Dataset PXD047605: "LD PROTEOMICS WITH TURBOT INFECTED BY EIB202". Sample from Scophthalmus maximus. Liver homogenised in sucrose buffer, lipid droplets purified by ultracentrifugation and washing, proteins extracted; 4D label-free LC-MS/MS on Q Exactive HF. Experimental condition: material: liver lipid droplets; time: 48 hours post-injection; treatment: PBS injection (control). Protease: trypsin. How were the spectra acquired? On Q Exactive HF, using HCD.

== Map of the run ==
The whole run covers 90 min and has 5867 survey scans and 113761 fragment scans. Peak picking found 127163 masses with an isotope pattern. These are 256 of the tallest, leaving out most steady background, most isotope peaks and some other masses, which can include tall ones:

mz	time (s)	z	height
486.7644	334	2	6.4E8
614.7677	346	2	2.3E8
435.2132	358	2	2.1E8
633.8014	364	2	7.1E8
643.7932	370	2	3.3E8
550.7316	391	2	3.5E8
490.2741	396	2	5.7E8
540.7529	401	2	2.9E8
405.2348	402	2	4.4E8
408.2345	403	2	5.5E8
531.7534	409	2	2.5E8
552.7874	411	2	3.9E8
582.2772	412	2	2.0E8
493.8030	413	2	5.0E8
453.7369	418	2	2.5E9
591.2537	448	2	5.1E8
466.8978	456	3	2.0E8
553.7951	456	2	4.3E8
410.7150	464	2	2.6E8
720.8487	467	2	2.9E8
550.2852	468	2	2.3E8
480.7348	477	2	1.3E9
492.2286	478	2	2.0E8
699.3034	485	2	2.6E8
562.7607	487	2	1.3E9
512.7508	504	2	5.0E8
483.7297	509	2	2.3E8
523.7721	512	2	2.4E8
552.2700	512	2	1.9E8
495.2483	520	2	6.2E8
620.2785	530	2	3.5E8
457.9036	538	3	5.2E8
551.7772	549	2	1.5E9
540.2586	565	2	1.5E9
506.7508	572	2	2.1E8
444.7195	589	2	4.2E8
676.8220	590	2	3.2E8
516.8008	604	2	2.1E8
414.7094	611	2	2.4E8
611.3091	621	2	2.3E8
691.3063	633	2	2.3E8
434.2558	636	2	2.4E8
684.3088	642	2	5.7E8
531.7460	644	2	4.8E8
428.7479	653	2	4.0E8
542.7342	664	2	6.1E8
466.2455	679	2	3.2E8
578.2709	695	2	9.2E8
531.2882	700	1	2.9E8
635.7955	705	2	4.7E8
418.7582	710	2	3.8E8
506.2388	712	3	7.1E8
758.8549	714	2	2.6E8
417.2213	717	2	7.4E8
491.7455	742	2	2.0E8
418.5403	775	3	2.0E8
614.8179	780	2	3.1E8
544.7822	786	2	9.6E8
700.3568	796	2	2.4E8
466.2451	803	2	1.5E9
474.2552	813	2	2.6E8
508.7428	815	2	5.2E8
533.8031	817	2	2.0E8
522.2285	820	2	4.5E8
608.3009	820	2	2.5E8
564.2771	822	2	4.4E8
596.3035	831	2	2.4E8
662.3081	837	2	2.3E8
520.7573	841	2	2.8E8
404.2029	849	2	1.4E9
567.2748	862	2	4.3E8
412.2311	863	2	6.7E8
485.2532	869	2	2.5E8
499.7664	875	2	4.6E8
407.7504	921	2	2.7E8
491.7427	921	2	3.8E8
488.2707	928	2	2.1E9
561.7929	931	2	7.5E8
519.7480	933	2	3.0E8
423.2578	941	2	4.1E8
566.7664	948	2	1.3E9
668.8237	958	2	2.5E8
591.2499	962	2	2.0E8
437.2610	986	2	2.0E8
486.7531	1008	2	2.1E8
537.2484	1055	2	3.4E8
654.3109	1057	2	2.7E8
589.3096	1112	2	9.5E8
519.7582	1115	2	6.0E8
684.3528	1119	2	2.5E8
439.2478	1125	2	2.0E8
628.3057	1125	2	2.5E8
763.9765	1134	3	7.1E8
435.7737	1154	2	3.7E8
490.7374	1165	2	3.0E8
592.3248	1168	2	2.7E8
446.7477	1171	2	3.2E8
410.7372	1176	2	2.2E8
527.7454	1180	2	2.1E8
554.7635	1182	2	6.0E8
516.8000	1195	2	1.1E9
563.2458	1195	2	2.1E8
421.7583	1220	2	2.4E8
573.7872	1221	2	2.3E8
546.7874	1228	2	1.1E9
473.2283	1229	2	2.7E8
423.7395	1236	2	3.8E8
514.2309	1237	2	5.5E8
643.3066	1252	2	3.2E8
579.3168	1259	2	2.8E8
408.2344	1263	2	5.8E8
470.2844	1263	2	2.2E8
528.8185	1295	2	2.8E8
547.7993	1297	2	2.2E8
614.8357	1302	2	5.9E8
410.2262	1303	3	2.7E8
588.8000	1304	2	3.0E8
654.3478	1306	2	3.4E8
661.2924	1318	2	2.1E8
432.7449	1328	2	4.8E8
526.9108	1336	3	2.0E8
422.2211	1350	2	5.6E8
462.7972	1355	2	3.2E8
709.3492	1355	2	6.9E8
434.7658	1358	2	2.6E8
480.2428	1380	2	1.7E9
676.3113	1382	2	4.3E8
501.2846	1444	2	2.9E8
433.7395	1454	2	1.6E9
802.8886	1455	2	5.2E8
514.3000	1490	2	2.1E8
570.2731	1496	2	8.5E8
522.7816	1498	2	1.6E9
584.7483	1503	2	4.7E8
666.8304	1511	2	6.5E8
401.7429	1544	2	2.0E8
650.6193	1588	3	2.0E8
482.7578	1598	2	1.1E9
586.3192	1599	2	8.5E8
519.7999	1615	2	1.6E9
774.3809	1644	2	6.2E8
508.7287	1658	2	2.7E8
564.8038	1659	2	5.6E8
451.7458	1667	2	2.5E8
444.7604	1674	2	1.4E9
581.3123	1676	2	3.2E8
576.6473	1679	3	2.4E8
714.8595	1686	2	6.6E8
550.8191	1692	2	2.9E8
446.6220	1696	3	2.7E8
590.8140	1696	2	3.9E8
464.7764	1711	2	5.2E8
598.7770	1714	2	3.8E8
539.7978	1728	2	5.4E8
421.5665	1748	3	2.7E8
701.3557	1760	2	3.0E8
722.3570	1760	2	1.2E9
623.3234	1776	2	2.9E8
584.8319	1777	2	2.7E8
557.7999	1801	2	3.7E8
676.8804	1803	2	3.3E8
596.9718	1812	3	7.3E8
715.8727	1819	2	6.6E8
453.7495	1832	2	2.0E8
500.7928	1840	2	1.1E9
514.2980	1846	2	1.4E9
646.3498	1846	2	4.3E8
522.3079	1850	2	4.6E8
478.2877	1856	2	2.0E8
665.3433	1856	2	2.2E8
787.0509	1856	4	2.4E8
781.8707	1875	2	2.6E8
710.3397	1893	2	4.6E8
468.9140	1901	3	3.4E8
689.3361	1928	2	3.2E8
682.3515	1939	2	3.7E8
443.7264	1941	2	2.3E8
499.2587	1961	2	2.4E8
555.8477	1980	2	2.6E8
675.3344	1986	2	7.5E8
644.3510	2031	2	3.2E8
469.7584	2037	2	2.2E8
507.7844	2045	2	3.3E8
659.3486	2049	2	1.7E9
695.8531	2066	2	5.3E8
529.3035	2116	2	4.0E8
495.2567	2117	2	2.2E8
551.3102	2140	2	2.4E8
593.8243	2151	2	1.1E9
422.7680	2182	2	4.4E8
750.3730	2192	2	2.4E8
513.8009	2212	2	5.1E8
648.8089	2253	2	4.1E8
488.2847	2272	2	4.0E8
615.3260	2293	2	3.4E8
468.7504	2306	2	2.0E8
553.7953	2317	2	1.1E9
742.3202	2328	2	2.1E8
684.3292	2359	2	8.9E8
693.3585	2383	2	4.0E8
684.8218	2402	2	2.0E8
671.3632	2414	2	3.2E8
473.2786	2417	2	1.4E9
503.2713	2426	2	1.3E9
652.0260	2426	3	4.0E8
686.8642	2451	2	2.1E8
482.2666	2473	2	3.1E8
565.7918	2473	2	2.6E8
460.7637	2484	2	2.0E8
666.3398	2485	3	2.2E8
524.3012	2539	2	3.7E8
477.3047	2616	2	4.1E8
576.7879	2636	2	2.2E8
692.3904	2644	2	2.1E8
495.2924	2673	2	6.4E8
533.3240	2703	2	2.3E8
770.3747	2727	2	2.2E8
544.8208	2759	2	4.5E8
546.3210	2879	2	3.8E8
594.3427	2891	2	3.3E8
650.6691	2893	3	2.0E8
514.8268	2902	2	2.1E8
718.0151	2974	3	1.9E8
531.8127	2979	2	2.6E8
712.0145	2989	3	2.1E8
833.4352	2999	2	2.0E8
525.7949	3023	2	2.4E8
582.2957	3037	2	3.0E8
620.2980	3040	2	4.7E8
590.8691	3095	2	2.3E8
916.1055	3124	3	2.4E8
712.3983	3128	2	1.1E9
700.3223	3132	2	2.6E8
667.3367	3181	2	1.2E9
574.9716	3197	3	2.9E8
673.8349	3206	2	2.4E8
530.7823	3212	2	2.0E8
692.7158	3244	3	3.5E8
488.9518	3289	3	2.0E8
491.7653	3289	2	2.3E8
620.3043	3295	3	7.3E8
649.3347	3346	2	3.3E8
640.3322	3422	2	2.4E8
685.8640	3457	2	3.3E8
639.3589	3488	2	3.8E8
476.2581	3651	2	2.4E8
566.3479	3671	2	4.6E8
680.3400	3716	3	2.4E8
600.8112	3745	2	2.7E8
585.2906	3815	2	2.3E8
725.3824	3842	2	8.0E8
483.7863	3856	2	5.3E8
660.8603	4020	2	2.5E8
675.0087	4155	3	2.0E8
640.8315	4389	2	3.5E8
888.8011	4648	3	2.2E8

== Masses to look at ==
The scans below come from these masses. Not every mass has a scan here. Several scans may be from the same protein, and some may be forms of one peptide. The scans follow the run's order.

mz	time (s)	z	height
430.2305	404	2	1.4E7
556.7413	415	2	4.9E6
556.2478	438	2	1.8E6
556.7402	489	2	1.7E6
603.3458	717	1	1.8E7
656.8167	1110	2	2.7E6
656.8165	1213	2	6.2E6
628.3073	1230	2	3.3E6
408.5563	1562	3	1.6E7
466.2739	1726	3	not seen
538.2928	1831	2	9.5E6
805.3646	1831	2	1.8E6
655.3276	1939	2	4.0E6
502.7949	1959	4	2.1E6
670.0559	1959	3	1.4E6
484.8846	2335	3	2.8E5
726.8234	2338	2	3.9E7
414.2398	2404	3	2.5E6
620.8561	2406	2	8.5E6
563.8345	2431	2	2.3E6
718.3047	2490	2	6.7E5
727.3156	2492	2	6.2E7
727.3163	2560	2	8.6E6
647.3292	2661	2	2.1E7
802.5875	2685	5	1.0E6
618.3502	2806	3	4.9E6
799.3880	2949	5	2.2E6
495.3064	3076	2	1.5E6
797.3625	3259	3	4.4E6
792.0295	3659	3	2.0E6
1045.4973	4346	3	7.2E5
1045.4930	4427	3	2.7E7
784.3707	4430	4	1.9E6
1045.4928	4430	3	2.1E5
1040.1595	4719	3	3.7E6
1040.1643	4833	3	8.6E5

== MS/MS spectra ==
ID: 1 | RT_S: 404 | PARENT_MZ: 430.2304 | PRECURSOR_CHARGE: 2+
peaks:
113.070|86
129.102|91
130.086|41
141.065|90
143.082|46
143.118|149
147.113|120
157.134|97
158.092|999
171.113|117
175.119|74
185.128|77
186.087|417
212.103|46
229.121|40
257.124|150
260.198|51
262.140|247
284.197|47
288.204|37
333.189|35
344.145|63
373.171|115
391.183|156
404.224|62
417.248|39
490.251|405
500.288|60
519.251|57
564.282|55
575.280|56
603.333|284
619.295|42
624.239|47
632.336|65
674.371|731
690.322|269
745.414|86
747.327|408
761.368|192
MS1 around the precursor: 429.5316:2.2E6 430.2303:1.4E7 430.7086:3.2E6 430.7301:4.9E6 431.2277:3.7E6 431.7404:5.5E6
Identified fragments:
129.102: y1-H2O
130.086: y1-NH3
143.082: int. AA
147.113: y1
157.134: int. AI-CO
158.092: a2
185.128: int. AI
186.087: b2
257.124: b3
262.140: y2
284.197: int. AIV
344.145: int. VED
373.171: y3-H2O
391.183: y3
490.251: y4
603.333: y5
674.371: y6
745.414: y7
Proposed peptide: (cam)-GAAIVEDK (very likely)
Protein: glutamate dehydrogenase [NAD(P)(+)] (glud1b, A0A8D2ZUY6)

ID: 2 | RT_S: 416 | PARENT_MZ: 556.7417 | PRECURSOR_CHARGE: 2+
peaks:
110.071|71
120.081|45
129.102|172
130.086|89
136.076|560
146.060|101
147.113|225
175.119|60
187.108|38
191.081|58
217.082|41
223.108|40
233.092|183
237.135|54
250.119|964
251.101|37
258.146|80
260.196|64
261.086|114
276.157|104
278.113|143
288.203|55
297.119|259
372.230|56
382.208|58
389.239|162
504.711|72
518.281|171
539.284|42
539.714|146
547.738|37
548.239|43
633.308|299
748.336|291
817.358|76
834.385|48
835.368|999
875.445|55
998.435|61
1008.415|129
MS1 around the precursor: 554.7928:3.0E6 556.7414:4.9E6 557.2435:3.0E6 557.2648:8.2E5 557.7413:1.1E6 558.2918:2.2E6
Identified fragments:
129.102: y1-H2O
130.086: y1-NH3
136.076: imm Y
147.113: y1
223.108: int. YS-CO
233.092: int. YS-H2O
250.119: a2
251.101: int. YS
258.146: y2-H2O
261.086: b2-NH3
276.157: y2
278.113: b2
389.239: y3
518.281: y4
547.738: precursor-H2O²⁺
548.239: precursor-H2O²⁺ isotope
633.308: y5
748.336: y6
817.358: y7-H2O
835.368: y7
998.435: y8
Proposed peptide: NYSDN(deam)ELEK (near certain)
Protein: glutamate dehydrogenase [NAD(P)(+)] (glud1b, A0A8D2ZUY6)

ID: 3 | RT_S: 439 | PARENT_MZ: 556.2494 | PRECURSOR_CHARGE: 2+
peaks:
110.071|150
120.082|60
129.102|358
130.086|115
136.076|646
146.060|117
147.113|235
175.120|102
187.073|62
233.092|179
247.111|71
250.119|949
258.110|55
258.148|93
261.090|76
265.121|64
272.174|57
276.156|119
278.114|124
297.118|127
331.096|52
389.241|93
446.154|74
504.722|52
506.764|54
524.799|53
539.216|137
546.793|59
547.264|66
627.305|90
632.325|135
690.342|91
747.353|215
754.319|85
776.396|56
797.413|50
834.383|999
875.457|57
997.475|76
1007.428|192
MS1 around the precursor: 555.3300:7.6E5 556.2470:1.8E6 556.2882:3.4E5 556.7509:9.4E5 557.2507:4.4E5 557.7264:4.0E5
Against scan 2, this peptide measures about 0.98 Da lighter. Recurring here: that scan's b2, y1, y2 and y3. Moved by the same mass: that scan's y5 to 632.325, y6 to 747.353, y7 to 834.383.
Identified fragments:
129.102: y1-H2O
130.086: y1-NH3
136.076: imm Y
147.113: y1
250.119: a2
258.148: y2-H2O
261.090: b2-NH3
276.156: y2
278.114: b2
389.241: y3
446.154: int. SDNE
632.325: y5
747.353: y6
834.383: y7
Proposed peptide: NYSDNELEK (near certain)
Protein: glutamate dehydrogenase [NAD(P)(+)] (glud1b, A0A8D2ZUY6)

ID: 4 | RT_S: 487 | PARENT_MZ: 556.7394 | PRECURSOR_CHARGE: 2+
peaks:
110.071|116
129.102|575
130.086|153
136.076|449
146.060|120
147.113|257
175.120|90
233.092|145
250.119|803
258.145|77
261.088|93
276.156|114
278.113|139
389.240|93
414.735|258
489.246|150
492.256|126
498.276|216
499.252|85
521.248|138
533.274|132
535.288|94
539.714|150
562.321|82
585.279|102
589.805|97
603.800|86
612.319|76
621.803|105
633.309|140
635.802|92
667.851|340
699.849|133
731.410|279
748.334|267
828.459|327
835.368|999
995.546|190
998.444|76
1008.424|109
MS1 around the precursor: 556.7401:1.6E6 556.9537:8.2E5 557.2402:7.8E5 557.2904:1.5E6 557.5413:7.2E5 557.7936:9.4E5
The same precursor as scan 2. Shared peaks include scan 2's b2, y1, y2, y3, y5, y6 and y7.
Identified fragments:
129.102: y1-H2O
130.086: y1-NH3
136.076: imm Y
147.113: y1
250.119: a2
258.145: y2-H2O
261.088: b2-NH3
276.156: y2
278.113: b2
389.240: y3
633.309: y5
748.334: y6
835.368: y7
Proposed peptide: NYSDN(deam)ELEK (very likely)
Protein: glutamate dehydrogenase [NAD(P)(+)] (glud1b, A0A8D2ZUY6)

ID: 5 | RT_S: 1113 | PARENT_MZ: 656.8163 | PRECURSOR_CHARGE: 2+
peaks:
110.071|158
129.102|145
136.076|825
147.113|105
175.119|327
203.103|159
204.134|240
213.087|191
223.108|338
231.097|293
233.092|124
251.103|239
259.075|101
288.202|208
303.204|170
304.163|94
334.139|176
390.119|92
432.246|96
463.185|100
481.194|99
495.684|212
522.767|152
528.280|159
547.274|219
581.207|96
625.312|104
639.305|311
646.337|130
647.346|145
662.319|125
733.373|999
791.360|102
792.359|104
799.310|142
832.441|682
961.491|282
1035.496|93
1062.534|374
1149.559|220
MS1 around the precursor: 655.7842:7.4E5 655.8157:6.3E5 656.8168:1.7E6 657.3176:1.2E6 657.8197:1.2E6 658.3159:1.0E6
Identified fragments:
129.102: y1-H2O
136.076: imm Y
147.113: y1
203.103: int. TE-CO
213.087: int. TE-H2O
223.108: a2
231.097: int. TE
233.092: b2-H2O
251.103: b2
334.139: b3-H2O
432.246: y3
463.185: b4-H2O
481.194: b4
522.767: y9-H2O²⁺
547.274: y4
646.337: y5
733.373: y6
832.441: y7
961.491: y8
1062.534: y9
1149.559: y10
Proposed peptide: YSTEVSVDE(cam)VK (toss-up) / YSTEVSVDEVK(cam) (long shot)
These differ only in where the modification sits.
Protein: glutamate dehydrogenase [NAD(P)(+)] (glud1b, A0A8D2ZUY6), if the peptide is right

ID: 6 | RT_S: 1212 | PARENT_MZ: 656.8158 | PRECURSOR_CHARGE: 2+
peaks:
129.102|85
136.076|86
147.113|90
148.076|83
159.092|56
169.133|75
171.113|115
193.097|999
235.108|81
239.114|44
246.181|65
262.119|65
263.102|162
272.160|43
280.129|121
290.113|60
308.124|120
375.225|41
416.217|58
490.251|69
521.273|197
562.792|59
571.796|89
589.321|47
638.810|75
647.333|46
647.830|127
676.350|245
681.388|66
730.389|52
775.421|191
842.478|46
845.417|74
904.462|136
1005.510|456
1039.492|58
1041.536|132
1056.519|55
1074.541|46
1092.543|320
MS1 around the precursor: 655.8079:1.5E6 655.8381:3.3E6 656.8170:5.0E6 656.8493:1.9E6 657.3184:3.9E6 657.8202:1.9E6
Identified fragments:
129.102: y1-H2O
136.076: imm Y
147.113: y1
193.097: a1
246.181: y2
280.129: a2
290.113: b2-H2O
308.124: b2
375.225: y3
490.251: y4
589.321: y5
676.350: y6
775.421: y7
904.462: y8
1005.510: y9
1074.541: y10-H2O
1092.543: y10
Proposed peptide: (cam)-YSTEVSVDEVK (likely)
Protein: glutamate dehydrogenase [NAD(P)(+)] (glud1b, A0A8D2ZUY6), if the peptide is right

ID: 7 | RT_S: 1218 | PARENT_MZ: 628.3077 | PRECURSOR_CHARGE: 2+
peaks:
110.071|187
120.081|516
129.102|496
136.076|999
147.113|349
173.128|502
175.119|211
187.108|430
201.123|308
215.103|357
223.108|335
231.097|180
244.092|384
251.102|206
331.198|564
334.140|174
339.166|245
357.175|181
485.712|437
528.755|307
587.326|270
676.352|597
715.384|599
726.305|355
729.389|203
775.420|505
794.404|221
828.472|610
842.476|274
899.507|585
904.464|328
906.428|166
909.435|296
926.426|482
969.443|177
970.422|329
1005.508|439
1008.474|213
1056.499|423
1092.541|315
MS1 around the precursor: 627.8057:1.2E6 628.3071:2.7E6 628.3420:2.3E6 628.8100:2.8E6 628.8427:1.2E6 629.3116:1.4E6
Identified fragments:
129.102: y1-H2O
136.076: imm Y
147.113: y1
223.108: a2
251.102: b2
334.140: b3-H2O
676.352: y6
775.420: y7
904.464: y8
1005.508: y9
1092.541: y10
Proposed peptide: YSTEVSVDEVK (near certain)
Protein: glutamate dehydrogenase [NAD(P)(+)] (glud1b, A0A8D2ZUY6)

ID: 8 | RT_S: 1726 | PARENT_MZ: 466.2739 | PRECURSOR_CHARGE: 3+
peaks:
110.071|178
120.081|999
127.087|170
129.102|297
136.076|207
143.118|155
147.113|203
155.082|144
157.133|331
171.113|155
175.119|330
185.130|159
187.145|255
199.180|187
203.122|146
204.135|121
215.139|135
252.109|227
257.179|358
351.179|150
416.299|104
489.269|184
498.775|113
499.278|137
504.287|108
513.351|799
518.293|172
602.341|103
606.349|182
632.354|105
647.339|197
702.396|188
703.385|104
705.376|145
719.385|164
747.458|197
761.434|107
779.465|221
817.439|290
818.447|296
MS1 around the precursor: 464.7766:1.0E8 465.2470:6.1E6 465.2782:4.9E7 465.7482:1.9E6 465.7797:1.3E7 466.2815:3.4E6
Identified fragments:
110.071: imm H
120.081: imm F
175.119: y1
252.109: b2
257.179: y4²⁺
351.179: b3
416.299: y3
513.351: y4
632.354: b6-H2O
719.385: b7-H2O
747.458: y6
Proposed peptide: NHVLSVSFPIKR (near certain)
Protein: glutamate dehydrogenase [NAD(P)(+)] (glud1b, A0A8D2ZUY6)

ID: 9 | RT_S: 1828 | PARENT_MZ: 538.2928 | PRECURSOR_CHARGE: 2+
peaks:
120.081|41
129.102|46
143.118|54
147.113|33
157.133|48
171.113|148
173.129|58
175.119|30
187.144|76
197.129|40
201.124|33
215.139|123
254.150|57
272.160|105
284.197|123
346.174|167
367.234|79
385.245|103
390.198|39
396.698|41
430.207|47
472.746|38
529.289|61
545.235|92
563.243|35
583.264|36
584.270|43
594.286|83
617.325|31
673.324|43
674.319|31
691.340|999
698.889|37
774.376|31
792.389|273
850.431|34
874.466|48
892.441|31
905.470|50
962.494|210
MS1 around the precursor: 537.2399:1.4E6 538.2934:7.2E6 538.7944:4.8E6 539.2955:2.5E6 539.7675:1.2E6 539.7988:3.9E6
Identified fragments:
120.081: imm F
129.102: y1-H2O
143.118: a2
147.113: y1
171.113: b2
187.144: int. LT-CO
197.129: int. LT-H2O
215.139: int. LT
254.150: int. GLT-H2O
272.160: int. GLT
284.197: b3
346.174: y6²⁺
367.234: b4-H2O
385.245: b4
390.198: y3
396.698: y7²⁺
430.207: int. PGFQ
472.746: y9-H2O²⁺
529.289: precursor-H2O²⁺
545.235: int. PGFQD
594.286: y5
673.324: y6-H2O
674.319: y6-NH3
691.340: y6
774.376: y7-H2O
792.389: y7
905.470: y8
962.494: y9
Proposed peptide: LGLTPGFQDK (near certain)
Protein: glutamate dehydrogenase [NAD(P)(+)] (glud1b, A0A8D2ZUY6)

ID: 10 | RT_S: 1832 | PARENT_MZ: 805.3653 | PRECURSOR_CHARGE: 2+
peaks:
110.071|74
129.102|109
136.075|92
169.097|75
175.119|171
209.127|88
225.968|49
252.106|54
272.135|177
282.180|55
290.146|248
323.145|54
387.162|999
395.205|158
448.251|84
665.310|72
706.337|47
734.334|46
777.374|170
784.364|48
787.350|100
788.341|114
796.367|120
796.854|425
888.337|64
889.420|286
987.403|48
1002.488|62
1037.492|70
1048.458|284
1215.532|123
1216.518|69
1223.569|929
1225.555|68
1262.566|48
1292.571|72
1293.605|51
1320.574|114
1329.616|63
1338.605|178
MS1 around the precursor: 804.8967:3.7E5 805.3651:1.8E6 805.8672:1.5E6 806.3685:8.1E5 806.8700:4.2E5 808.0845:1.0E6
Identified fragments:
136.075: imm Y
175.119: y1
272.135: b2
387.162: b3
395.205: y3
796.367: precursor-H2O²⁺
796.854: precursor-NH3²⁺
888.337: b7
987.403: b8
1037.492: y8
1215.532: b10
1223.569: y10
1320.574: y11-H2O
1338.605: y11
Proposed peptide: RDN(deam)GEWEVVEGYR (near certain)
Protein: glutamate dehydrogenase [NAD(P)(+)] (glud1b, A0A8D2ZUY6)

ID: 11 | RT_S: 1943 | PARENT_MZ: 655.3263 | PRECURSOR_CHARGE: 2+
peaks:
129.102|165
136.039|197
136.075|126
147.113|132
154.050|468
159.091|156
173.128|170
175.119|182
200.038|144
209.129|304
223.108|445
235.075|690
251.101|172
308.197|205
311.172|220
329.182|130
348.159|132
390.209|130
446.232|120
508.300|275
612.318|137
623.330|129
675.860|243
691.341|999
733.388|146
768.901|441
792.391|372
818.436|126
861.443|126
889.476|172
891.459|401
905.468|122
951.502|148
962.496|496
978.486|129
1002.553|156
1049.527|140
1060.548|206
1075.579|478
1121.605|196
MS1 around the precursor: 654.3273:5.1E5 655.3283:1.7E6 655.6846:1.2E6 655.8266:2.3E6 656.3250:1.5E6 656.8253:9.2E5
Relative to scan 9, the neutral mass is about 234.07 Da heavier. The peaks in common include that scan's y1, y6, y7, y8 and y9.
Identified fragments:
129.102: y1-H2O
147.113: y1
235.075: b2
348.159: b3
623.330: precursor-CH4SO²⁺
691.341: y6
792.391: y7
905.468: y8
962.496: y9
1075.579: y10
Proposed peptide: SM(ox)LGLTPGFQDK (near certain)
Protein: glutamate dehydrogenase [NAD(P)(+)] (glud1b, A0A8D2ZUY6)

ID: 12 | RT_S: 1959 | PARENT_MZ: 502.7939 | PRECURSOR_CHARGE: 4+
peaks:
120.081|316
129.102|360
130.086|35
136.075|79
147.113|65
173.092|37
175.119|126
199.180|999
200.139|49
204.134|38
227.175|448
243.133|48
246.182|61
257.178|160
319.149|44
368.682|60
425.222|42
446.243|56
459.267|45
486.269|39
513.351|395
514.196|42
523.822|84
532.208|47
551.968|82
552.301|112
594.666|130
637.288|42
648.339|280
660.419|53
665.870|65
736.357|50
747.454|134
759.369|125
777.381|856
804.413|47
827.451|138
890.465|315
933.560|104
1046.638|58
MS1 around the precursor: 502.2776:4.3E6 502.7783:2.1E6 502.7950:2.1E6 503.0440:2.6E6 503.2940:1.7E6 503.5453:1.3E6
Against scan 8, the neutral mass is about 611.35 Da heavier. Recurring here: scan 8's y1, y4, y4²⁺ and y6.
Identified fragments:
120.081: imm F
175.119: y1
199.180: a2
200.139: y3-NH3²⁺
227.175: b2
257.178: y4²⁺
513.351: y4
523.822: y9²⁺
551.968: y14³⁺
552.301: y14³⁺ isotope
594.666: y15³⁺
660.419: y5
665.870: b12-H2O²⁺
747.454: y6
827.451: y14²⁺
933.560: y8
1046.638: y9
Proposed peptide: IIKPC(cam)NHVLSVSFPIKR (near certain)
Protein: glutamate dehydrogenase [NAD(P)(+)] (glud1b, A0A8D2ZUY6)

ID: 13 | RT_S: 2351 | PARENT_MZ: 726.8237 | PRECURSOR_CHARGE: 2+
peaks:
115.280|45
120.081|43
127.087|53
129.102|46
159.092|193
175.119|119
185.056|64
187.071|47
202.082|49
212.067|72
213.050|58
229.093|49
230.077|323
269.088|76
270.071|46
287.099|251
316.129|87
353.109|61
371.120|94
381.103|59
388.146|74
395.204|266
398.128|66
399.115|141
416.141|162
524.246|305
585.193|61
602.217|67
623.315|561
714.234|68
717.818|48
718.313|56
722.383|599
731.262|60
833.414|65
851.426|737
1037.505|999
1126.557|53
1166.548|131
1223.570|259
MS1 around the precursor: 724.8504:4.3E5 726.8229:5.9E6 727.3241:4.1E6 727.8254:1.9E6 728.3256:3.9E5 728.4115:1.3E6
Against scan 10, the neutral mass is about 157.08 Da lighter. Shared peaks include that scan's y1, y3, y8 and y10. Moved by the same mass: scan 10's b3 to 230.077 (b2 here), b7 to 731.262 (b6 here).
Identified fragments:
159.092: imm W
175.119: y1
187.071: int. GE
202.082: a2
212.067: b2-H2O
213.050: b2-NH3
230.077: b2
269.088: b3-H2O
270.071: b3-NH3
287.099: b3
316.129: int. EW
388.146: a4
395.204: y3
398.128: b4-H2O
399.115: b4-NH3
416.141: b4
524.246: y4
585.193: b5-NH3
602.217: b5
623.315: y5
714.234: b6-NH3
717.818: precursor-H2O²⁺
718.313: precursor-NH3²⁺
722.383: y6
731.262: b6
833.414: y7-H2O
851.426: y7
1037.505: y8
1166.548: y9
1223.570: y10
Proposed peptide: DNGEWEVVEGYR (near certain)
Protein: glutamate dehydrogenase [NAD(P)(+)] (glud1b, A0A8D2ZUY6)

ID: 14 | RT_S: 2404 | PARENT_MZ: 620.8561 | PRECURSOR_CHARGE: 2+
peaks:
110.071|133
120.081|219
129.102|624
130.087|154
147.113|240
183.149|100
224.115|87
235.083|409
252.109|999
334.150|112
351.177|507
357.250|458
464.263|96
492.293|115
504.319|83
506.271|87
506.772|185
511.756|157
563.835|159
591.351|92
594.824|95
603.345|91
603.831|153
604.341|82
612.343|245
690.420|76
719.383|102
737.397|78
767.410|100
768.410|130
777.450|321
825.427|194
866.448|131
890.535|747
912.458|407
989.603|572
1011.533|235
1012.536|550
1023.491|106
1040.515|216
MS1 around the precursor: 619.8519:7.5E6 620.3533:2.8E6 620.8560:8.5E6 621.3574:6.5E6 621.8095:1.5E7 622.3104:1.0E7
Against scan 8, the neutral mass is about 156.10 Da lighter. Shared peaks include that scan's b2 and b3. Shifted by that mass: that scan's y4 to 357.250 (y3 here), y6 to 591.351 (y5 here).
Identified fragments:
110.071: imm H
120.081: imm F
129.102: y1-H2O
130.087: y1-NH3
147.113: y1
224.115: a2
235.083: b2-NH3
252.109: b2
334.150: b3-NH3
351.177: b3
357.250: y3
464.263: b4
504.319: y4
563.835: y10²⁺
591.351: y5
612.343: precursor-NH3²⁺
690.420: y6
719.383: b7-H2O
737.397: b7
777.450: y7
866.448: b8-H2O
890.535: y8
989.603: y9
Proposed peptide: NHVLSVSFPIK (near certain)
Protein: glutamate dehydrogenase [NAD(P)(+)] (glud1b, A0A8D2ZUY6)

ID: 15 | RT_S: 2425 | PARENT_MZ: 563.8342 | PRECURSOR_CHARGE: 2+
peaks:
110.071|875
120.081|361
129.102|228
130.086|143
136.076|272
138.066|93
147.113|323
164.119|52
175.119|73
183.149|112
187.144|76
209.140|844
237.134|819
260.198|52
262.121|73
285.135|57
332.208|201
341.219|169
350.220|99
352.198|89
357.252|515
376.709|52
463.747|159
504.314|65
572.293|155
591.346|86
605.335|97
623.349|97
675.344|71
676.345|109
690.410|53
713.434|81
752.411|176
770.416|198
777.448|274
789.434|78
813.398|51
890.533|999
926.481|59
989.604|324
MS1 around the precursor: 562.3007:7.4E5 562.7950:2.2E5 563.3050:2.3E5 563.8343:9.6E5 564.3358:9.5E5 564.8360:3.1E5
Compared with scan 14, the neutral mass is about 114.04 Da lighter. The peaks in common include scan 14's y1, y3, y4, y5, y6, y7, y8 and y9. Shifted by that mass: scan 14's b3 to 237.134 (b2 here), b4 to 350.220 (b3 here), b7 to 623.349 (b6 here).
Identified fragments:
110.071: imm H
120.081: imm F
129.102: y1-H2O
130.086: y1-NH3
147.113: y1
209.140: a2
237.134: b2
260.198: y2
332.208: b3-H2O
350.220: b3
357.252: y3
376.709: b7-H2O²⁺
504.314: y4
591.346: y5
605.335: b6-H2O
623.349: b6
690.410: y6
752.411: b7-H2O
770.416: b7
777.448: y7
890.533: y8
989.604: y9
Proposed peptide: HVLSVSFPIK (near certain)
Protein: glutamate dehydrogenase [NAD(P)(+)] (glud1b, A0A8D2ZUY6)

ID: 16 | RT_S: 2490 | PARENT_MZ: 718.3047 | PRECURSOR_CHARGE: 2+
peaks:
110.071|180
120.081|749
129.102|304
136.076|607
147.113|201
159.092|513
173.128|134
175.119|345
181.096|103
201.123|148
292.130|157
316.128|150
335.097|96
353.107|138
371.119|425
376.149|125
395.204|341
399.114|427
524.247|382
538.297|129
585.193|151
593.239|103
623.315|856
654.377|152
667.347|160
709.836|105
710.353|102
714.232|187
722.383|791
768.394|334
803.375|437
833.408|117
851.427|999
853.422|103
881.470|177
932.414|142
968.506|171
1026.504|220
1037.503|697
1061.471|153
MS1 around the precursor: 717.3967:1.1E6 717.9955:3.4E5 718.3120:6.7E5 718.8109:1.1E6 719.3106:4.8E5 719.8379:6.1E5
Identified fragments:
136.076: imm Y
159.092: imm W
175.119: y1
316.128: int. EW
371.119: a4
395.204: y3
399.114: b4
524.247: y4
585.193: b5
623.315: y5
714.232: b6
722.383: y6
833.408: y7-H2O
851.427: y7
1037.503: y8
Proposed peptide: DN(-nh3)GEWEVVEGYR (toss-up)
Protein: glutamate dehydrogenase [NAD(P)(+)] (glud1b, A0A8D2ZUY6), if the peptide is right

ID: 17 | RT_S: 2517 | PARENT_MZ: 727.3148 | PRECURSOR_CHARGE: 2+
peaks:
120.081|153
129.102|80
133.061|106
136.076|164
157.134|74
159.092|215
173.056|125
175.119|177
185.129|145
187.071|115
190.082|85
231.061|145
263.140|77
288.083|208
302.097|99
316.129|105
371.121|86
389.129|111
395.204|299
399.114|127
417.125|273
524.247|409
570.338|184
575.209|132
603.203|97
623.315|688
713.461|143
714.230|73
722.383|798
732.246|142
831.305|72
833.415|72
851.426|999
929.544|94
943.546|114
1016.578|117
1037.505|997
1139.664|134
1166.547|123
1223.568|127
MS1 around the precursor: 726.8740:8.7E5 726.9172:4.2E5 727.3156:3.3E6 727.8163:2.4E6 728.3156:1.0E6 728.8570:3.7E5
Compared with scan 13, this peptide measures about 0.98 Da heavier. Recurring here: that scan's y3, y4, y5, y6, y7, y8, y9 and y10. Moved by the same mass: that scan's b2 to 231.061, b3 to 288.083, b4 to 417.125, b5 to 603.203, b6 to 732.246.
Identified fragments:
136.076: imm Y
159.092: imm W
173.056: int. N(deam)G
175.119: y1
187.071: int. GE
231.061: b2
288.083: b3
302.097: int. N(deam)GE
316.129: int. EW
389.129: a4
395.204: y3
399.114: b4-H2O
417.125: b4
524.247: y4
575.209: a5
603.203: b5
623.315: y5
714.230: b6-H2O
722.383: y6
732.246: b6
833.415: y7-H2O
851.426: y7
1037.505: y8
1166.547: y9
1223.568: y10
Proposed peptide: DN(deam)GEWEVVEGYR (very likely)
Protein: glutamate dehydrogenase [NAD(P)(+)] (glud1b, A0A8D2ZUY6)

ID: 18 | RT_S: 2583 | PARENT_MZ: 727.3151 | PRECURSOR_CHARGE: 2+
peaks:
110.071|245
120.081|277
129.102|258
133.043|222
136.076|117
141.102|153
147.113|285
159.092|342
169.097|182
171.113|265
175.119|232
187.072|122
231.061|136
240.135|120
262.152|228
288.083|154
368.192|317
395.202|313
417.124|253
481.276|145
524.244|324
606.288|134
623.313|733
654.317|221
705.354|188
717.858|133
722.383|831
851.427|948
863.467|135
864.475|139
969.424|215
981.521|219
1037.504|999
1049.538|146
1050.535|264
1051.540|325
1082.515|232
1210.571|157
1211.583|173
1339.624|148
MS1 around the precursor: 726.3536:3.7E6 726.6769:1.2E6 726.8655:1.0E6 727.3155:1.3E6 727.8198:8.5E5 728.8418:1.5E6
The same precursor as scan 17. Shared peaks include that scan's b4, y1, y3, y4, y5, y6, y7 and y8.
Identified fragments:
136.076: imm Y
159.092: imm W
175.119: y1
187.072: int. GE
231.061: b2
288.083: b3
395.202: y3
417.124: b4
524.244: y4
606.288: y5-NH3
623.313: y5
705.354: y6-NH3
722.383: y6
851.427: y7
1037.504: y8
Proposed peptide: DN(deam)GEWEVVEGYR (near certain)
Protein: glutamate dehydrogenase [NAD(P)(+)] (glud1b, A0A8D2ZUY6)

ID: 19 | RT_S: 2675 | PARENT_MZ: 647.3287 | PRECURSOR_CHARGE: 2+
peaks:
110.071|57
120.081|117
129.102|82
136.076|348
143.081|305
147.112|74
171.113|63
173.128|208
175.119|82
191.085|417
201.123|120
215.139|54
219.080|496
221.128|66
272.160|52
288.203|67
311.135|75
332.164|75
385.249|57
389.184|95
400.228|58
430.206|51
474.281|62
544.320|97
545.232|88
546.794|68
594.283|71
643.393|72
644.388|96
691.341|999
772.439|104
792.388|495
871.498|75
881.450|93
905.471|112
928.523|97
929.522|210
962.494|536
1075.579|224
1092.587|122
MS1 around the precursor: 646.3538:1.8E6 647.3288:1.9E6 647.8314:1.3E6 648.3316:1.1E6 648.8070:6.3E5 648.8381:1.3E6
Compared with scan 11, the neutral mass is about 16.00 Da lighter. The peaks in common include that scan's y1, y6, y7, y8, y9 and y10. Moved by the same mass: that scan's b2 to 219.080, b3 to 332.164.
Identified fragments:
120.081: imm F
129.102: y1-H2O
147.112: y1
171.113: int. LG
191.085: a2
215.139: int. LT
219.080: b2
272.160: int. GLT
332.164: b3
389.184: b4
430.206: int. PGFQ
545.232: int. PGFQD
594.283: y5
691.341: y6
792.388: y7
905.471: y8
962.494: y9
1075.579: y10
Proposed peptide: SMLGLTPGFQDK (near certain)
Protein: glutamate dehydrogenase [NAD(P)(+)] (glud1b, A0A8D2ZUY6)

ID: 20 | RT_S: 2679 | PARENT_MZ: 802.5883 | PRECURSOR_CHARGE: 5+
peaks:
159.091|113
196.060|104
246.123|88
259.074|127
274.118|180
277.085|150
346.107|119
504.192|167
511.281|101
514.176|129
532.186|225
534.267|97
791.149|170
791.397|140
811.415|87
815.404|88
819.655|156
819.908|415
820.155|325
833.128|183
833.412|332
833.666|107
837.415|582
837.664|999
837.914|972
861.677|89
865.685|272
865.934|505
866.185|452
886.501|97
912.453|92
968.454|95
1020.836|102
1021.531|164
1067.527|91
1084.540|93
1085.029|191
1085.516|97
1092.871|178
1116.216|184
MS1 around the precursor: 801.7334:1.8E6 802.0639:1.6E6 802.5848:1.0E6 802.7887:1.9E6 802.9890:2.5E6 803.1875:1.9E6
Identified fragments:
159.091: imm W
259.074: b2-H2O
277.085: b2
346.107: b3-H2O
511.281: y10²⁺
532.186: b4-H2O
811.415: y8
1116.216: y32³⁺
Proposed peptide: EM(ox)SWIADTYANTIAHTDINAHAC(cam)VTGKPISQGGIHGR (toss-up)
Protein: glutamate dehydrogenase [NAD(P)(+)] (glud1b, A0A8D2ZUY6), if the peptide is right

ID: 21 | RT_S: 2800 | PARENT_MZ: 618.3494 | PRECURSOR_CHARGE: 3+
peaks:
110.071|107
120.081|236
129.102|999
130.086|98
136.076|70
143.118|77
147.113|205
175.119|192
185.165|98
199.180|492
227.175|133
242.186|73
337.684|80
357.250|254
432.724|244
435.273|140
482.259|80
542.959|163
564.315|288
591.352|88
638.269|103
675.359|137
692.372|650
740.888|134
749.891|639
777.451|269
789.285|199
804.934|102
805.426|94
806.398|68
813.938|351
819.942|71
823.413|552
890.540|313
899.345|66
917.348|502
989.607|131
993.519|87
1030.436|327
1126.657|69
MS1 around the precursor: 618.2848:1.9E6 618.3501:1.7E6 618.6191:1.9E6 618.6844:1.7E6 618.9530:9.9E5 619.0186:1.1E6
Against scan 12, this peptide measures about 155.12 Da lighter. The peaks in common include scan 12's b2. Shifted by that mass, divided by the ion's charge: scan 12's y14²⁺ to 749.891 (y13²⁺ here), y15³⁺ to 542.959 (y14³⁺ here).
Identified fragments:
110.071: imm H
120.081: imm F
129.102: y1-H2O
130.086: y1-NH3
147.113: y1
199.180: a2
227.175: b2
242.186: y2-H2O
357.250: y3
432.724: b7²⁺
482.259: b8²⁺
542.959: y14³⁺
591.352: y5
740.888: y13-H2O²⁺
749.891: y13²⁺
777.451: y7
804.934: y14-H2O²⁺
805.426: y14-NH3²⁺
813.938: y14²⁺
890.540: y8
989.607: y9
1126.657: y10
Proposed peptide: IIKPC(cam)N(deam)HVLSVSFPIK (very likely)
Protein: glutamate dehydrogenase [NAD(P)(+)] (glud1b, A0A8D2ZUY6)

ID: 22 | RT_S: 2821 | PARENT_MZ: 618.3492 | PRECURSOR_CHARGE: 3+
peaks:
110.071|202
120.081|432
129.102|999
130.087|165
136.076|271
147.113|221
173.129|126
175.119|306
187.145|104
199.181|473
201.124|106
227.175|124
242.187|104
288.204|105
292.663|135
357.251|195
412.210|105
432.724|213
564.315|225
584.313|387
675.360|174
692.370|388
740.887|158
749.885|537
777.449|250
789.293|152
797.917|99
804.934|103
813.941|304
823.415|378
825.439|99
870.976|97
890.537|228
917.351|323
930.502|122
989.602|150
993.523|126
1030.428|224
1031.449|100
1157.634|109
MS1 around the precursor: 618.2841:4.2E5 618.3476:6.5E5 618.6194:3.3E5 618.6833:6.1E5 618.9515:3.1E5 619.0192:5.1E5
Same precursor as scan 21 and at about the same time. Recurring here: scan 21's b7²⁺, y1, y3, y7, y8, y9, y13²⁺ and y14²⁺.
Identified fragments:
110.071: imm H
120.081: imm F
129.102: y1-H2O
130.087: y1-NH3
147.113: y1
173.129: int. LS-CO
199.181: a2
201.124: int. LS
227.175: b2
242.187: y2-H2O
357.251: y3
432.724: b7²⁺
675.360: b12²⁺
740.887: y13-H2O²⁺
749.885: y13²⁺
777.449: y7
804.934: y14-H2O²⁺
813.941: y14²⁺
890.537: y8
989.602: y9
Proposed peptide: IIKPC(cam)N(deam)HVLSVSFPIK (very likely)
Protein: glutamate dehydrogenase [NAD(P)(+)] (glud1b, A0A8D2ZUY6)

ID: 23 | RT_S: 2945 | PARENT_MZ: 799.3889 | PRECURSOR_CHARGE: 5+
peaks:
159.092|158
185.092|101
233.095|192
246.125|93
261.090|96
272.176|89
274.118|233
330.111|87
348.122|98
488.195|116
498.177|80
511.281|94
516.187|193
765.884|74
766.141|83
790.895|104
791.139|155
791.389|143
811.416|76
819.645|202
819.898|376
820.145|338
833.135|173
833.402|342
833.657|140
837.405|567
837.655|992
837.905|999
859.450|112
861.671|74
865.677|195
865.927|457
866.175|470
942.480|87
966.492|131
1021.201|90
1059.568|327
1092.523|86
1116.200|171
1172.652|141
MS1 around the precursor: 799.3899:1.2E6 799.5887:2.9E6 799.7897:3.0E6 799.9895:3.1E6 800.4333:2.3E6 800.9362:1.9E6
Identified fragments:
159.092: imm W
233.095: a2
261.090: b2
330.111: b3-H2O
348.122: b3
511.281: y10²⁺
516.187: b4-H2O
811.416: y8
942.480: y27³⁺
Proposed peptide: EMSWIADTYANTIAHTDINAHAC(cam)VTGKPISQGGIHGR (toss-up)
Protein: glutamate dehydrogenase [NAD(P)(+)] (glud1b, A0A8D2ZUY6), if the peptide is right

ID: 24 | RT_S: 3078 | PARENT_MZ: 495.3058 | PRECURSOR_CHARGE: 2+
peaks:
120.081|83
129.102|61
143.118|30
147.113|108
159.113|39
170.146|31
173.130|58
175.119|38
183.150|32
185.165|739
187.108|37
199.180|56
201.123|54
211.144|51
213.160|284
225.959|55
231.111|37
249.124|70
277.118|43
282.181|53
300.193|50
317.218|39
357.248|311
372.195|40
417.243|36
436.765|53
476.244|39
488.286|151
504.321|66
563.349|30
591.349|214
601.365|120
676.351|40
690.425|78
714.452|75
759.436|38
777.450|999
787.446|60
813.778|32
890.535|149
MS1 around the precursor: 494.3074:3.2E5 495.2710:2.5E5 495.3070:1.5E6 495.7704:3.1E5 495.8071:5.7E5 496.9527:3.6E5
Against scan 15, this peptide measures about 137.06 Da lighter. The peaks in common include scan 15's y1, y3, y4, y5, y6, y7 and y8. Moved by the same mass: that scan's b3 to 213.160 (b2 here).
Identified fragments:
120.081: imm F
129.102: y1-H2O
147.113: y1
159.113: int. SV-CO
173.130: int. LS-CO
183.150: int. PI-CO
185.165: a2
187.108: int. SV
201.123: int. LS
211.144: int. PI
213.160: b2
282.181: b3-H2O
300.193: b3
357.248: y3
436.765: y8-H2O²⁺
504.321: y4
591.349: y5
690.425: y6
759.436: y7-H2O
777.450: y7
890.535: y8
Proposed peptide: VLSVSFPIK (near certain)
Protein: glutamate dehydrogenase [NAD(P)(+)] (glud1b, A0A8D2ZUY6)

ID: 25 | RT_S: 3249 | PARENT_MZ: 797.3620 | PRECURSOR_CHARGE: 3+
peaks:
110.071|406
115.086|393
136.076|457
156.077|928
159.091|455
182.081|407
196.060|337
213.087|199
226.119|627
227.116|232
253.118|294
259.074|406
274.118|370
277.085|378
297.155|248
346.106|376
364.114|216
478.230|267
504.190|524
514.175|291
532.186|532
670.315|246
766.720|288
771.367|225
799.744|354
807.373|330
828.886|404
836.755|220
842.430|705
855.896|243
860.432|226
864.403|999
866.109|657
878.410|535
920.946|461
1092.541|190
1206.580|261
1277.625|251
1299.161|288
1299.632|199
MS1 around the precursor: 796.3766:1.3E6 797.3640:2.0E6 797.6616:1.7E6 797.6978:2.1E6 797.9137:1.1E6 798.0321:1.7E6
Identified fragments:
110.071: imm H
136.076: imm Y
156.077: y1
159.091: imm W
213.087: b2-CH4SO
227.116: y2
259.074: b2-H2O
274.118: int. SW
277.085: b2
346.106: b3-H2O
364.114: b3
532.186: b4-H2O
670.315: y6
771.367: y14²⁺
807.373: y7
828.886: y15²⁺
855.896: y16-NH3²⁺
864.403: y16²⁺
878.410: y8
920.946: y17²⁺
1092.541: y10
1206.580: y11
1277.625: y12
Proposed peptide: EM(ox)SWIADTYANTIAHTDINAH (near certain)
Protein: glutamate dehydrogenase [NAD(P)(+)] (glud1b, A0A8D2ZUY6)

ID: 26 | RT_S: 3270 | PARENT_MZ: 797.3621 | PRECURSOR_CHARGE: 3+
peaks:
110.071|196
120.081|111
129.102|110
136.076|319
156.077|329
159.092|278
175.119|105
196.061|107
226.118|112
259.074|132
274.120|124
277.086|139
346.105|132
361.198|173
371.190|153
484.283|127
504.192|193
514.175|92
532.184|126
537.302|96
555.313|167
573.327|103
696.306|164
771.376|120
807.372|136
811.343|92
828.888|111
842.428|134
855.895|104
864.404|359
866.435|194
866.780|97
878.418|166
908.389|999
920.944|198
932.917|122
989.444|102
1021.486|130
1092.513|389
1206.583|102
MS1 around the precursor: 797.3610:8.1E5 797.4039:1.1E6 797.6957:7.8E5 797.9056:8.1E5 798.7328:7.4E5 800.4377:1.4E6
Same precursor as scan 25 and at about the same time. Shared peaks include that scan's y1, y7, y8, y11, y14²⁺, y15²⁺, y16²⁺ and y17²⁺.
Identified fragments:
110.071: imm H
136.076: imm Y
156.077: y1
159.092: imm W
259.074: b2-H2O
274.120: int. SW
277.086: b2
346.105: b3-H2O
532.184: b4-H2O
771.376: y14²⁺
807.372: y7
828.888: y15²⁺
855.895: y16-NH3²⁺
864.404: y16²⁺
878.418: y8
920.944: y17²⁺
1206.583: y11
Proposed peptide: EM(ox)SWIADTYANTIAHTDINAH (very likely)
Protein: glutamate dehydrogenase [NAD(P)(+)] (glud1b, A0A8D2ZUY6)

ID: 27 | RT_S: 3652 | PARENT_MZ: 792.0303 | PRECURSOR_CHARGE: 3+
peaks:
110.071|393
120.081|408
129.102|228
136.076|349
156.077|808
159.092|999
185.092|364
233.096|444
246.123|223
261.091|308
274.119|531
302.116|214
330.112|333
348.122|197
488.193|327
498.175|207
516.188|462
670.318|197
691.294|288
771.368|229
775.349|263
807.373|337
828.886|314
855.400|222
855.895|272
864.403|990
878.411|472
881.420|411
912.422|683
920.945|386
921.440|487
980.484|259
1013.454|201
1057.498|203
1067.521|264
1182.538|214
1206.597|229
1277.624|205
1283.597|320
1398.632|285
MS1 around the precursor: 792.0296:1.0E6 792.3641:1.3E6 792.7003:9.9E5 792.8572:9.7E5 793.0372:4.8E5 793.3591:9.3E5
Against scan 25, the neutral mass is about 16.00 Da lighter. Shared peaks include scan 25's y7, y8, y11, y12, y14²⁺, y15²⁺, y16²⁺ and y17²⁺. Moved by the same mass: scan 25's b2 to 261.091, b3 to 348.122.
Identified fragments:
110.071: imm H
136.076: imm Y
156.077: y1
159.092: imm W
233.096: a2
246.123: int. SW-CO
261.091: b2
274.119: int. SW
330.112: b3-H2O
348.122: b3
516.188: b4-H2O
670.318: y6
771.368: y14²⁺
807.373: y7
828.886: y15²⁺
855.400: y16-H2O²⁺
855.895: y16-NH3²⁺
864.403: y16²⁺
878.411: y8
912.422: y17-NH3²⁺
920.945: y17²⁺
921.440: y17²⁺ isotope
1057.498: y19²⁺
1206.597: y11
1277.624: y12
Proposed peptide: EMSWIADTYANTIAHTDINAH (near certain)
Protein: glutamate dehydrogenase [NAD(P)(+)] (glud1b, A0A8D2ZUY6)

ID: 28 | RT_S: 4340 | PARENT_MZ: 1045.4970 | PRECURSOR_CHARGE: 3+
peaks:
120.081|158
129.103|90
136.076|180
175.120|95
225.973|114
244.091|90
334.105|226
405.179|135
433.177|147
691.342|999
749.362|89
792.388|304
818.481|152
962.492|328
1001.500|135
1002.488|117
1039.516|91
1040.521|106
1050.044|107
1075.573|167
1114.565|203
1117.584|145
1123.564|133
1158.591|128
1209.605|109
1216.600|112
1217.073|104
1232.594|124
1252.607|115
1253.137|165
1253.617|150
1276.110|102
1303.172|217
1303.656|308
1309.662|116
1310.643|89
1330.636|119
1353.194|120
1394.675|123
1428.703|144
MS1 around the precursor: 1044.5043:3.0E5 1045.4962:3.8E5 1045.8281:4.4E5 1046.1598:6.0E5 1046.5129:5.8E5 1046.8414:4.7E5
Compared with scan 11, the neutral mass is about 1824.83 Da heavier. Recurring here: that scan's y6, y7, y9 and y10.
Identified fragments:
120.081: imm F
129.103: a2
136.076: imm Y
244.091: int. EN
405.179: int. SM(ox)LG
691.342: y6
749.362: b14-H2O²⁺
792.388: y7
962.492: y9
1001.500: b9
1075.573: y10
1114.565: b10
1309.662: y12
1428.703: b13
Proposed peptide: GVFHGIENFINEASYM(ox)SM(ox)LGLTPGFQDK (very likely)
Protein: glutamate dehydrogenase [NAD(P)(+)] (glud1b, A0A8D2ZUY6)

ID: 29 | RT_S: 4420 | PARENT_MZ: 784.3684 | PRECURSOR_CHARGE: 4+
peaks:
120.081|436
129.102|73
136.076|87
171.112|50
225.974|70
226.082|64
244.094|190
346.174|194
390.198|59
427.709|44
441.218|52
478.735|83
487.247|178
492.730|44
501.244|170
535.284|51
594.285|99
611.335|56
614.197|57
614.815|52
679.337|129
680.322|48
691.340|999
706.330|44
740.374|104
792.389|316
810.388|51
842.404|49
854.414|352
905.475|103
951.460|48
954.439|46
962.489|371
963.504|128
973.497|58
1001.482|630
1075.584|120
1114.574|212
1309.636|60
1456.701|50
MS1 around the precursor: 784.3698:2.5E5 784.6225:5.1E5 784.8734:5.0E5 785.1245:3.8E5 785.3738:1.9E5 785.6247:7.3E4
The same neutral mass as scan 28, at another charge. Shared peaks include that scan's b9, b10, y6, y7, y9, y10 and y12.
Identified fragments:
120.081: imm F
129.102: a2
136.076: imm Y
171.112: int. GI
226.082: int. EN-H2O
244.094: int. EN
346.174: y6²⁺
390.198: y3
427.709: b8²⁺
441.218: b4
492.730: b9-NH3²⁺
501.244: b9²⁺
594.285: y5
611.335: b6
614.815: b11²⁺
679.337: b12²⁺
691.340: y6
706.330: b13-NH3²⁺
740.374: b7
792.389: y7
810.388: y14²⁺
854.414: b8
905.475: y8
962.489: y9
1001.482: b9
1075.584: y10
1114.574: b10
1309.636: y12
1456.701: y13
Proposed peptide: GVFHGIENFINEASYM(ox)SM(ox)LGLTPGFQDK (near certain)
Protein: glutamate dehydrogenase [NAD(P)(+)] (glud1b, A0A8D2ZUY6)

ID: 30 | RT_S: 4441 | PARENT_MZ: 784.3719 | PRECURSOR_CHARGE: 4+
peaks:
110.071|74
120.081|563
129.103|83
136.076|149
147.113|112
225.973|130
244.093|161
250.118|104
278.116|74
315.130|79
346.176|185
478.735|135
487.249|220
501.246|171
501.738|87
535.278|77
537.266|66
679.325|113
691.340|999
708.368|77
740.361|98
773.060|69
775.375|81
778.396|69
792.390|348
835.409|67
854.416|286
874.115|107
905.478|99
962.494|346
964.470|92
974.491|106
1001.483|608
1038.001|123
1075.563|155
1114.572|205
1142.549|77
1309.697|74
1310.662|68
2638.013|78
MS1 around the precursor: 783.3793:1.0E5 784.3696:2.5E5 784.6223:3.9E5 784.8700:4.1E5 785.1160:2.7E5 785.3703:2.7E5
The same neutral mass as scan 28, in a different charge state, but 2 min later. Recurring here: scan 28's b9, b10, y6, y7 and y9.
Identified fragments:
110.071: imm H
120.081: imm F
129.103: a2
136.076: imm Y
147.113: y1
244.093: int. EN
315.130: int. NEA
346.176: y6²⁺
501.246: b9²⁺
537.266: y4
679.325: b12²⁺
691.340: y6
792.390: y7
854.416: b8
905.478: y8
962.494: y9
1001.483: b9
1114.572: b10
Proposed peptide: GVFHGIENFINEASYM(ox)SM(ox)LGLTPGFQDK (very likely)
Protein: glutamate dehydrogenase [NAD(P)(+)] (glud1b, A0A8D2ZUY6)

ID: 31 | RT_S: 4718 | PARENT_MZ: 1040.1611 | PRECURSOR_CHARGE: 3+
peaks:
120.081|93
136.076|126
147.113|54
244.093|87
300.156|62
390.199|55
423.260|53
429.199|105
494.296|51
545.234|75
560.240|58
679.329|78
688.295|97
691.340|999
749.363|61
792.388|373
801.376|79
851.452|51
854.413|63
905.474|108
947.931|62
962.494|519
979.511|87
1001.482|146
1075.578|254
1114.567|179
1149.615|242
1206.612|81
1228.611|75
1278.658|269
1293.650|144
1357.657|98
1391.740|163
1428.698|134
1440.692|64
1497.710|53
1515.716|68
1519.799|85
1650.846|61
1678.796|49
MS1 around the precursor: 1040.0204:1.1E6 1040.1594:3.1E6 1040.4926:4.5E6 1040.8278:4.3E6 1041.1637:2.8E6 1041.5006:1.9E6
Compared with scan 29, this peptide measures about 15.98 Da lighter. Recurring here: scan 29's b10, b12²⁺, y3, y6, y7, y8, y9 and y10. Shifted by that mass: scan 29's y12 to 1293.650, y13 to 1440.692.
Identified fragments:
120.081: imm F
136.076: imm Y
147.113: y1
244.093: int. EN
390.199: y3
545.234: int. PGFQD
679.329: b12²⁺
691.340: y6
749.363: b14-H2O²⁺
792.388: y7
854.413: b8
905.474: y8
947.931: b17-H2O²⁺
962.494: y9
1001.482: b9
1075.578: y10
1114.567: b10
1206.612: y11
1228.611: b11
1293.650: y12
1357.657: b12
1428.698: b13
1440.692: y13
1497.710: b14-H2O
1515.716: b14
1678.796: b15
Proposed peptide: GVFHGIENFINEASYM(ox)SMLGLTPGFQDK (near certain)
Protein: glutamate dehydrogenase [NAD(P)(+)] (glud1b, A0A8D2ZUY6)
Likely also present: ADLEMQIEGLQDELAYLK/2 at m/z 1040.02, with b3 300.156, y3 423.260, b4 429.199, y4 494.296, b5 560.240, b6 688.295, b7 801.376, y7 851.452, y8 979.511, y10 1149.615, y11 1278.658, y12 1391.740, y13 1519.799, y14 1650.846

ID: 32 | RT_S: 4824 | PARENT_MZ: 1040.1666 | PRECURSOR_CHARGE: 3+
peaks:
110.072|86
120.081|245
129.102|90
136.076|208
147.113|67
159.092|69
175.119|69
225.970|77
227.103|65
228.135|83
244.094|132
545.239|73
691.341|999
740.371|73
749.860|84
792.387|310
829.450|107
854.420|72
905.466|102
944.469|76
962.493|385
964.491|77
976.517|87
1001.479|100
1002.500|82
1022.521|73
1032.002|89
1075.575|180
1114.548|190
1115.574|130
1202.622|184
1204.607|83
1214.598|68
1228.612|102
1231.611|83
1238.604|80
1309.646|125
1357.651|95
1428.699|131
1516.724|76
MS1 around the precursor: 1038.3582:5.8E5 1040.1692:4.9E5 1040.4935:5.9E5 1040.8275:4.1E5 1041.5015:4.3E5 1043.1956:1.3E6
Same precursor as scan 31, but 2 min later. A modification may sit on another residue here, which would move the fragments between the two sites. Shared peaks include that scan's b12, b13, y1, y6, y7, y8, y9 and y10.
Identified fragments:
110.072: imm H
120.081: imm F
129.102: a2
136.076: imm Y
147.113: y1
228.135: int. IN
244.094: int. EN
691.341: y6
740.371: b7
792.387: y7
854.420: b8
905.466: y8
962.493: y9
1001.479: b9
1075.575: y10
1204.607: y11-H2O
1228.612: b11
1309.646: y12
1357.651: b12
1428.699: b13
Proposed peptide: GVFHGIENFINEASYMSM(ox)LGLTPGFQDK (very likely)
Protein: glutamate dehydrogenase [NAD(P)(+)] (glud1b, A0A8D2ZUY6)

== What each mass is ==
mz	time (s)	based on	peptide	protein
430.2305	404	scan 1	(cam)-GAAIVEDK	glud1b
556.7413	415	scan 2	NYSDN(deam)ELEK	glud1b
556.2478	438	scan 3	NYSDNELEK	glud1b
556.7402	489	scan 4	NYSDN(deam)ELEK	glud1b
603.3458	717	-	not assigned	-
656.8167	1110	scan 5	YSTEVSVDE(cam)VK (only a guess)	glud1b, if the peptide is right
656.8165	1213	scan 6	(cam)-YSTEVSVDEVK (uncertain)	glud1b, if the peptide is right
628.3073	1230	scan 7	YSTEVSVDEVK	glud1b
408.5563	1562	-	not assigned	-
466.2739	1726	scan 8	NHVLSVSFPIKR	glud1b
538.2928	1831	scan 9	LGLTPGFQDK	glud1b
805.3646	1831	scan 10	RDN(deam)GEWEVVEGYR	glud1b
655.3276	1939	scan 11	SM(ox)LGLTPGFQDK	glud1b
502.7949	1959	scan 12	IIKPC(cam)NHVLSVSFPIKR	glud1b
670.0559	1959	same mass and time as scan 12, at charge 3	IIKPC(cam)NHVLSVSFPIKR	glud1b
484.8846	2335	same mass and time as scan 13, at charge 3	DNGEWEVVEGYR	glud1b
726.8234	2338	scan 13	DNGEWEVVEGYR	glud1b
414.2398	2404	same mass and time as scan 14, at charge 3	NHVLSVSFPIK	glud1b
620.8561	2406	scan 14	NHVLSVSFPIK	glud1b
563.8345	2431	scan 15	HVLSVSFPIK	glud1b
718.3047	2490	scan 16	DN(-nh3)GEWEVVEGYR (only a guess)	glud1b, if the peptide is right
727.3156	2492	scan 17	DN(deam)GEWEVVEGYR	glud1b
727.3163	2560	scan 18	DN(deam)GEWEVVEGYR	glud1b
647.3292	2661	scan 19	SMLGLTPGFQDK	glud1b
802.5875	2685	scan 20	EM(ox)SWIADTYANTIAHTDINAHAC(cam)VTGKPISQGGIHGR (uncertain)	glud1b, if the peptide is right
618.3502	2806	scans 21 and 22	IIKPC(cam)N(deam)HVLSVSFPIK	glud1b
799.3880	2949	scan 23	EMSWIADTYANTIAHTDINAHAC(cam)VTGKPISQGGIHGR (uncertain)	glud1b, if the peptide is right
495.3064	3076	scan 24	VLSVSFPIK	glud1b
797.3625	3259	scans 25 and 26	EM(ox)SWIADTYANTIAHTDINAH	glud1b
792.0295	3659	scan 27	EMSWIADTYANTIAHTDINAH	glud1b
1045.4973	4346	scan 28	GVFHGIENFINEASYM(ox)SM(ox)LGLTPGFQDK	glud1b
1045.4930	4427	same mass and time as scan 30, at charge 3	GVFHGIENFINEASYM(ox)SM(ox)LGLTPGFQDK	glud1b
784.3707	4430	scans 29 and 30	GVFHGIENFINEASYM(ox)SM(ox)LGLTPGFQDK	glud1b
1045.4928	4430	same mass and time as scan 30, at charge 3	GVFHGIENFINEASYM(ox)SM(ox)LGLTPGFQDK	glud1b
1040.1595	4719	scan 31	GVFHGIENFINEASYM(ox)SMLGLTPGFQDK	glud1b
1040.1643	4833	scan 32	GVFHGIENFINEASYMSM(ox)LGLTPGFQDK	glud1b

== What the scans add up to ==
- Scans 1, 2, 3, 4, 7, 8, 9, 10, 11, 12, 13, 14, 15, 17, 18, 19, 21, 22, 24, 25, 26, 27, 28, 29, 30, 31 and 32: 15 peptides of glutamate dehydrogenase [NAD(P)(+)] (glud1b, A0A8D2ZUY6). These scans cover residues 61-68, 92-120, 136-146, 176-184, 216-236 and 259-286 of its 542 residues. Scans 5, 6, 16, 20 and 23 may belong here too.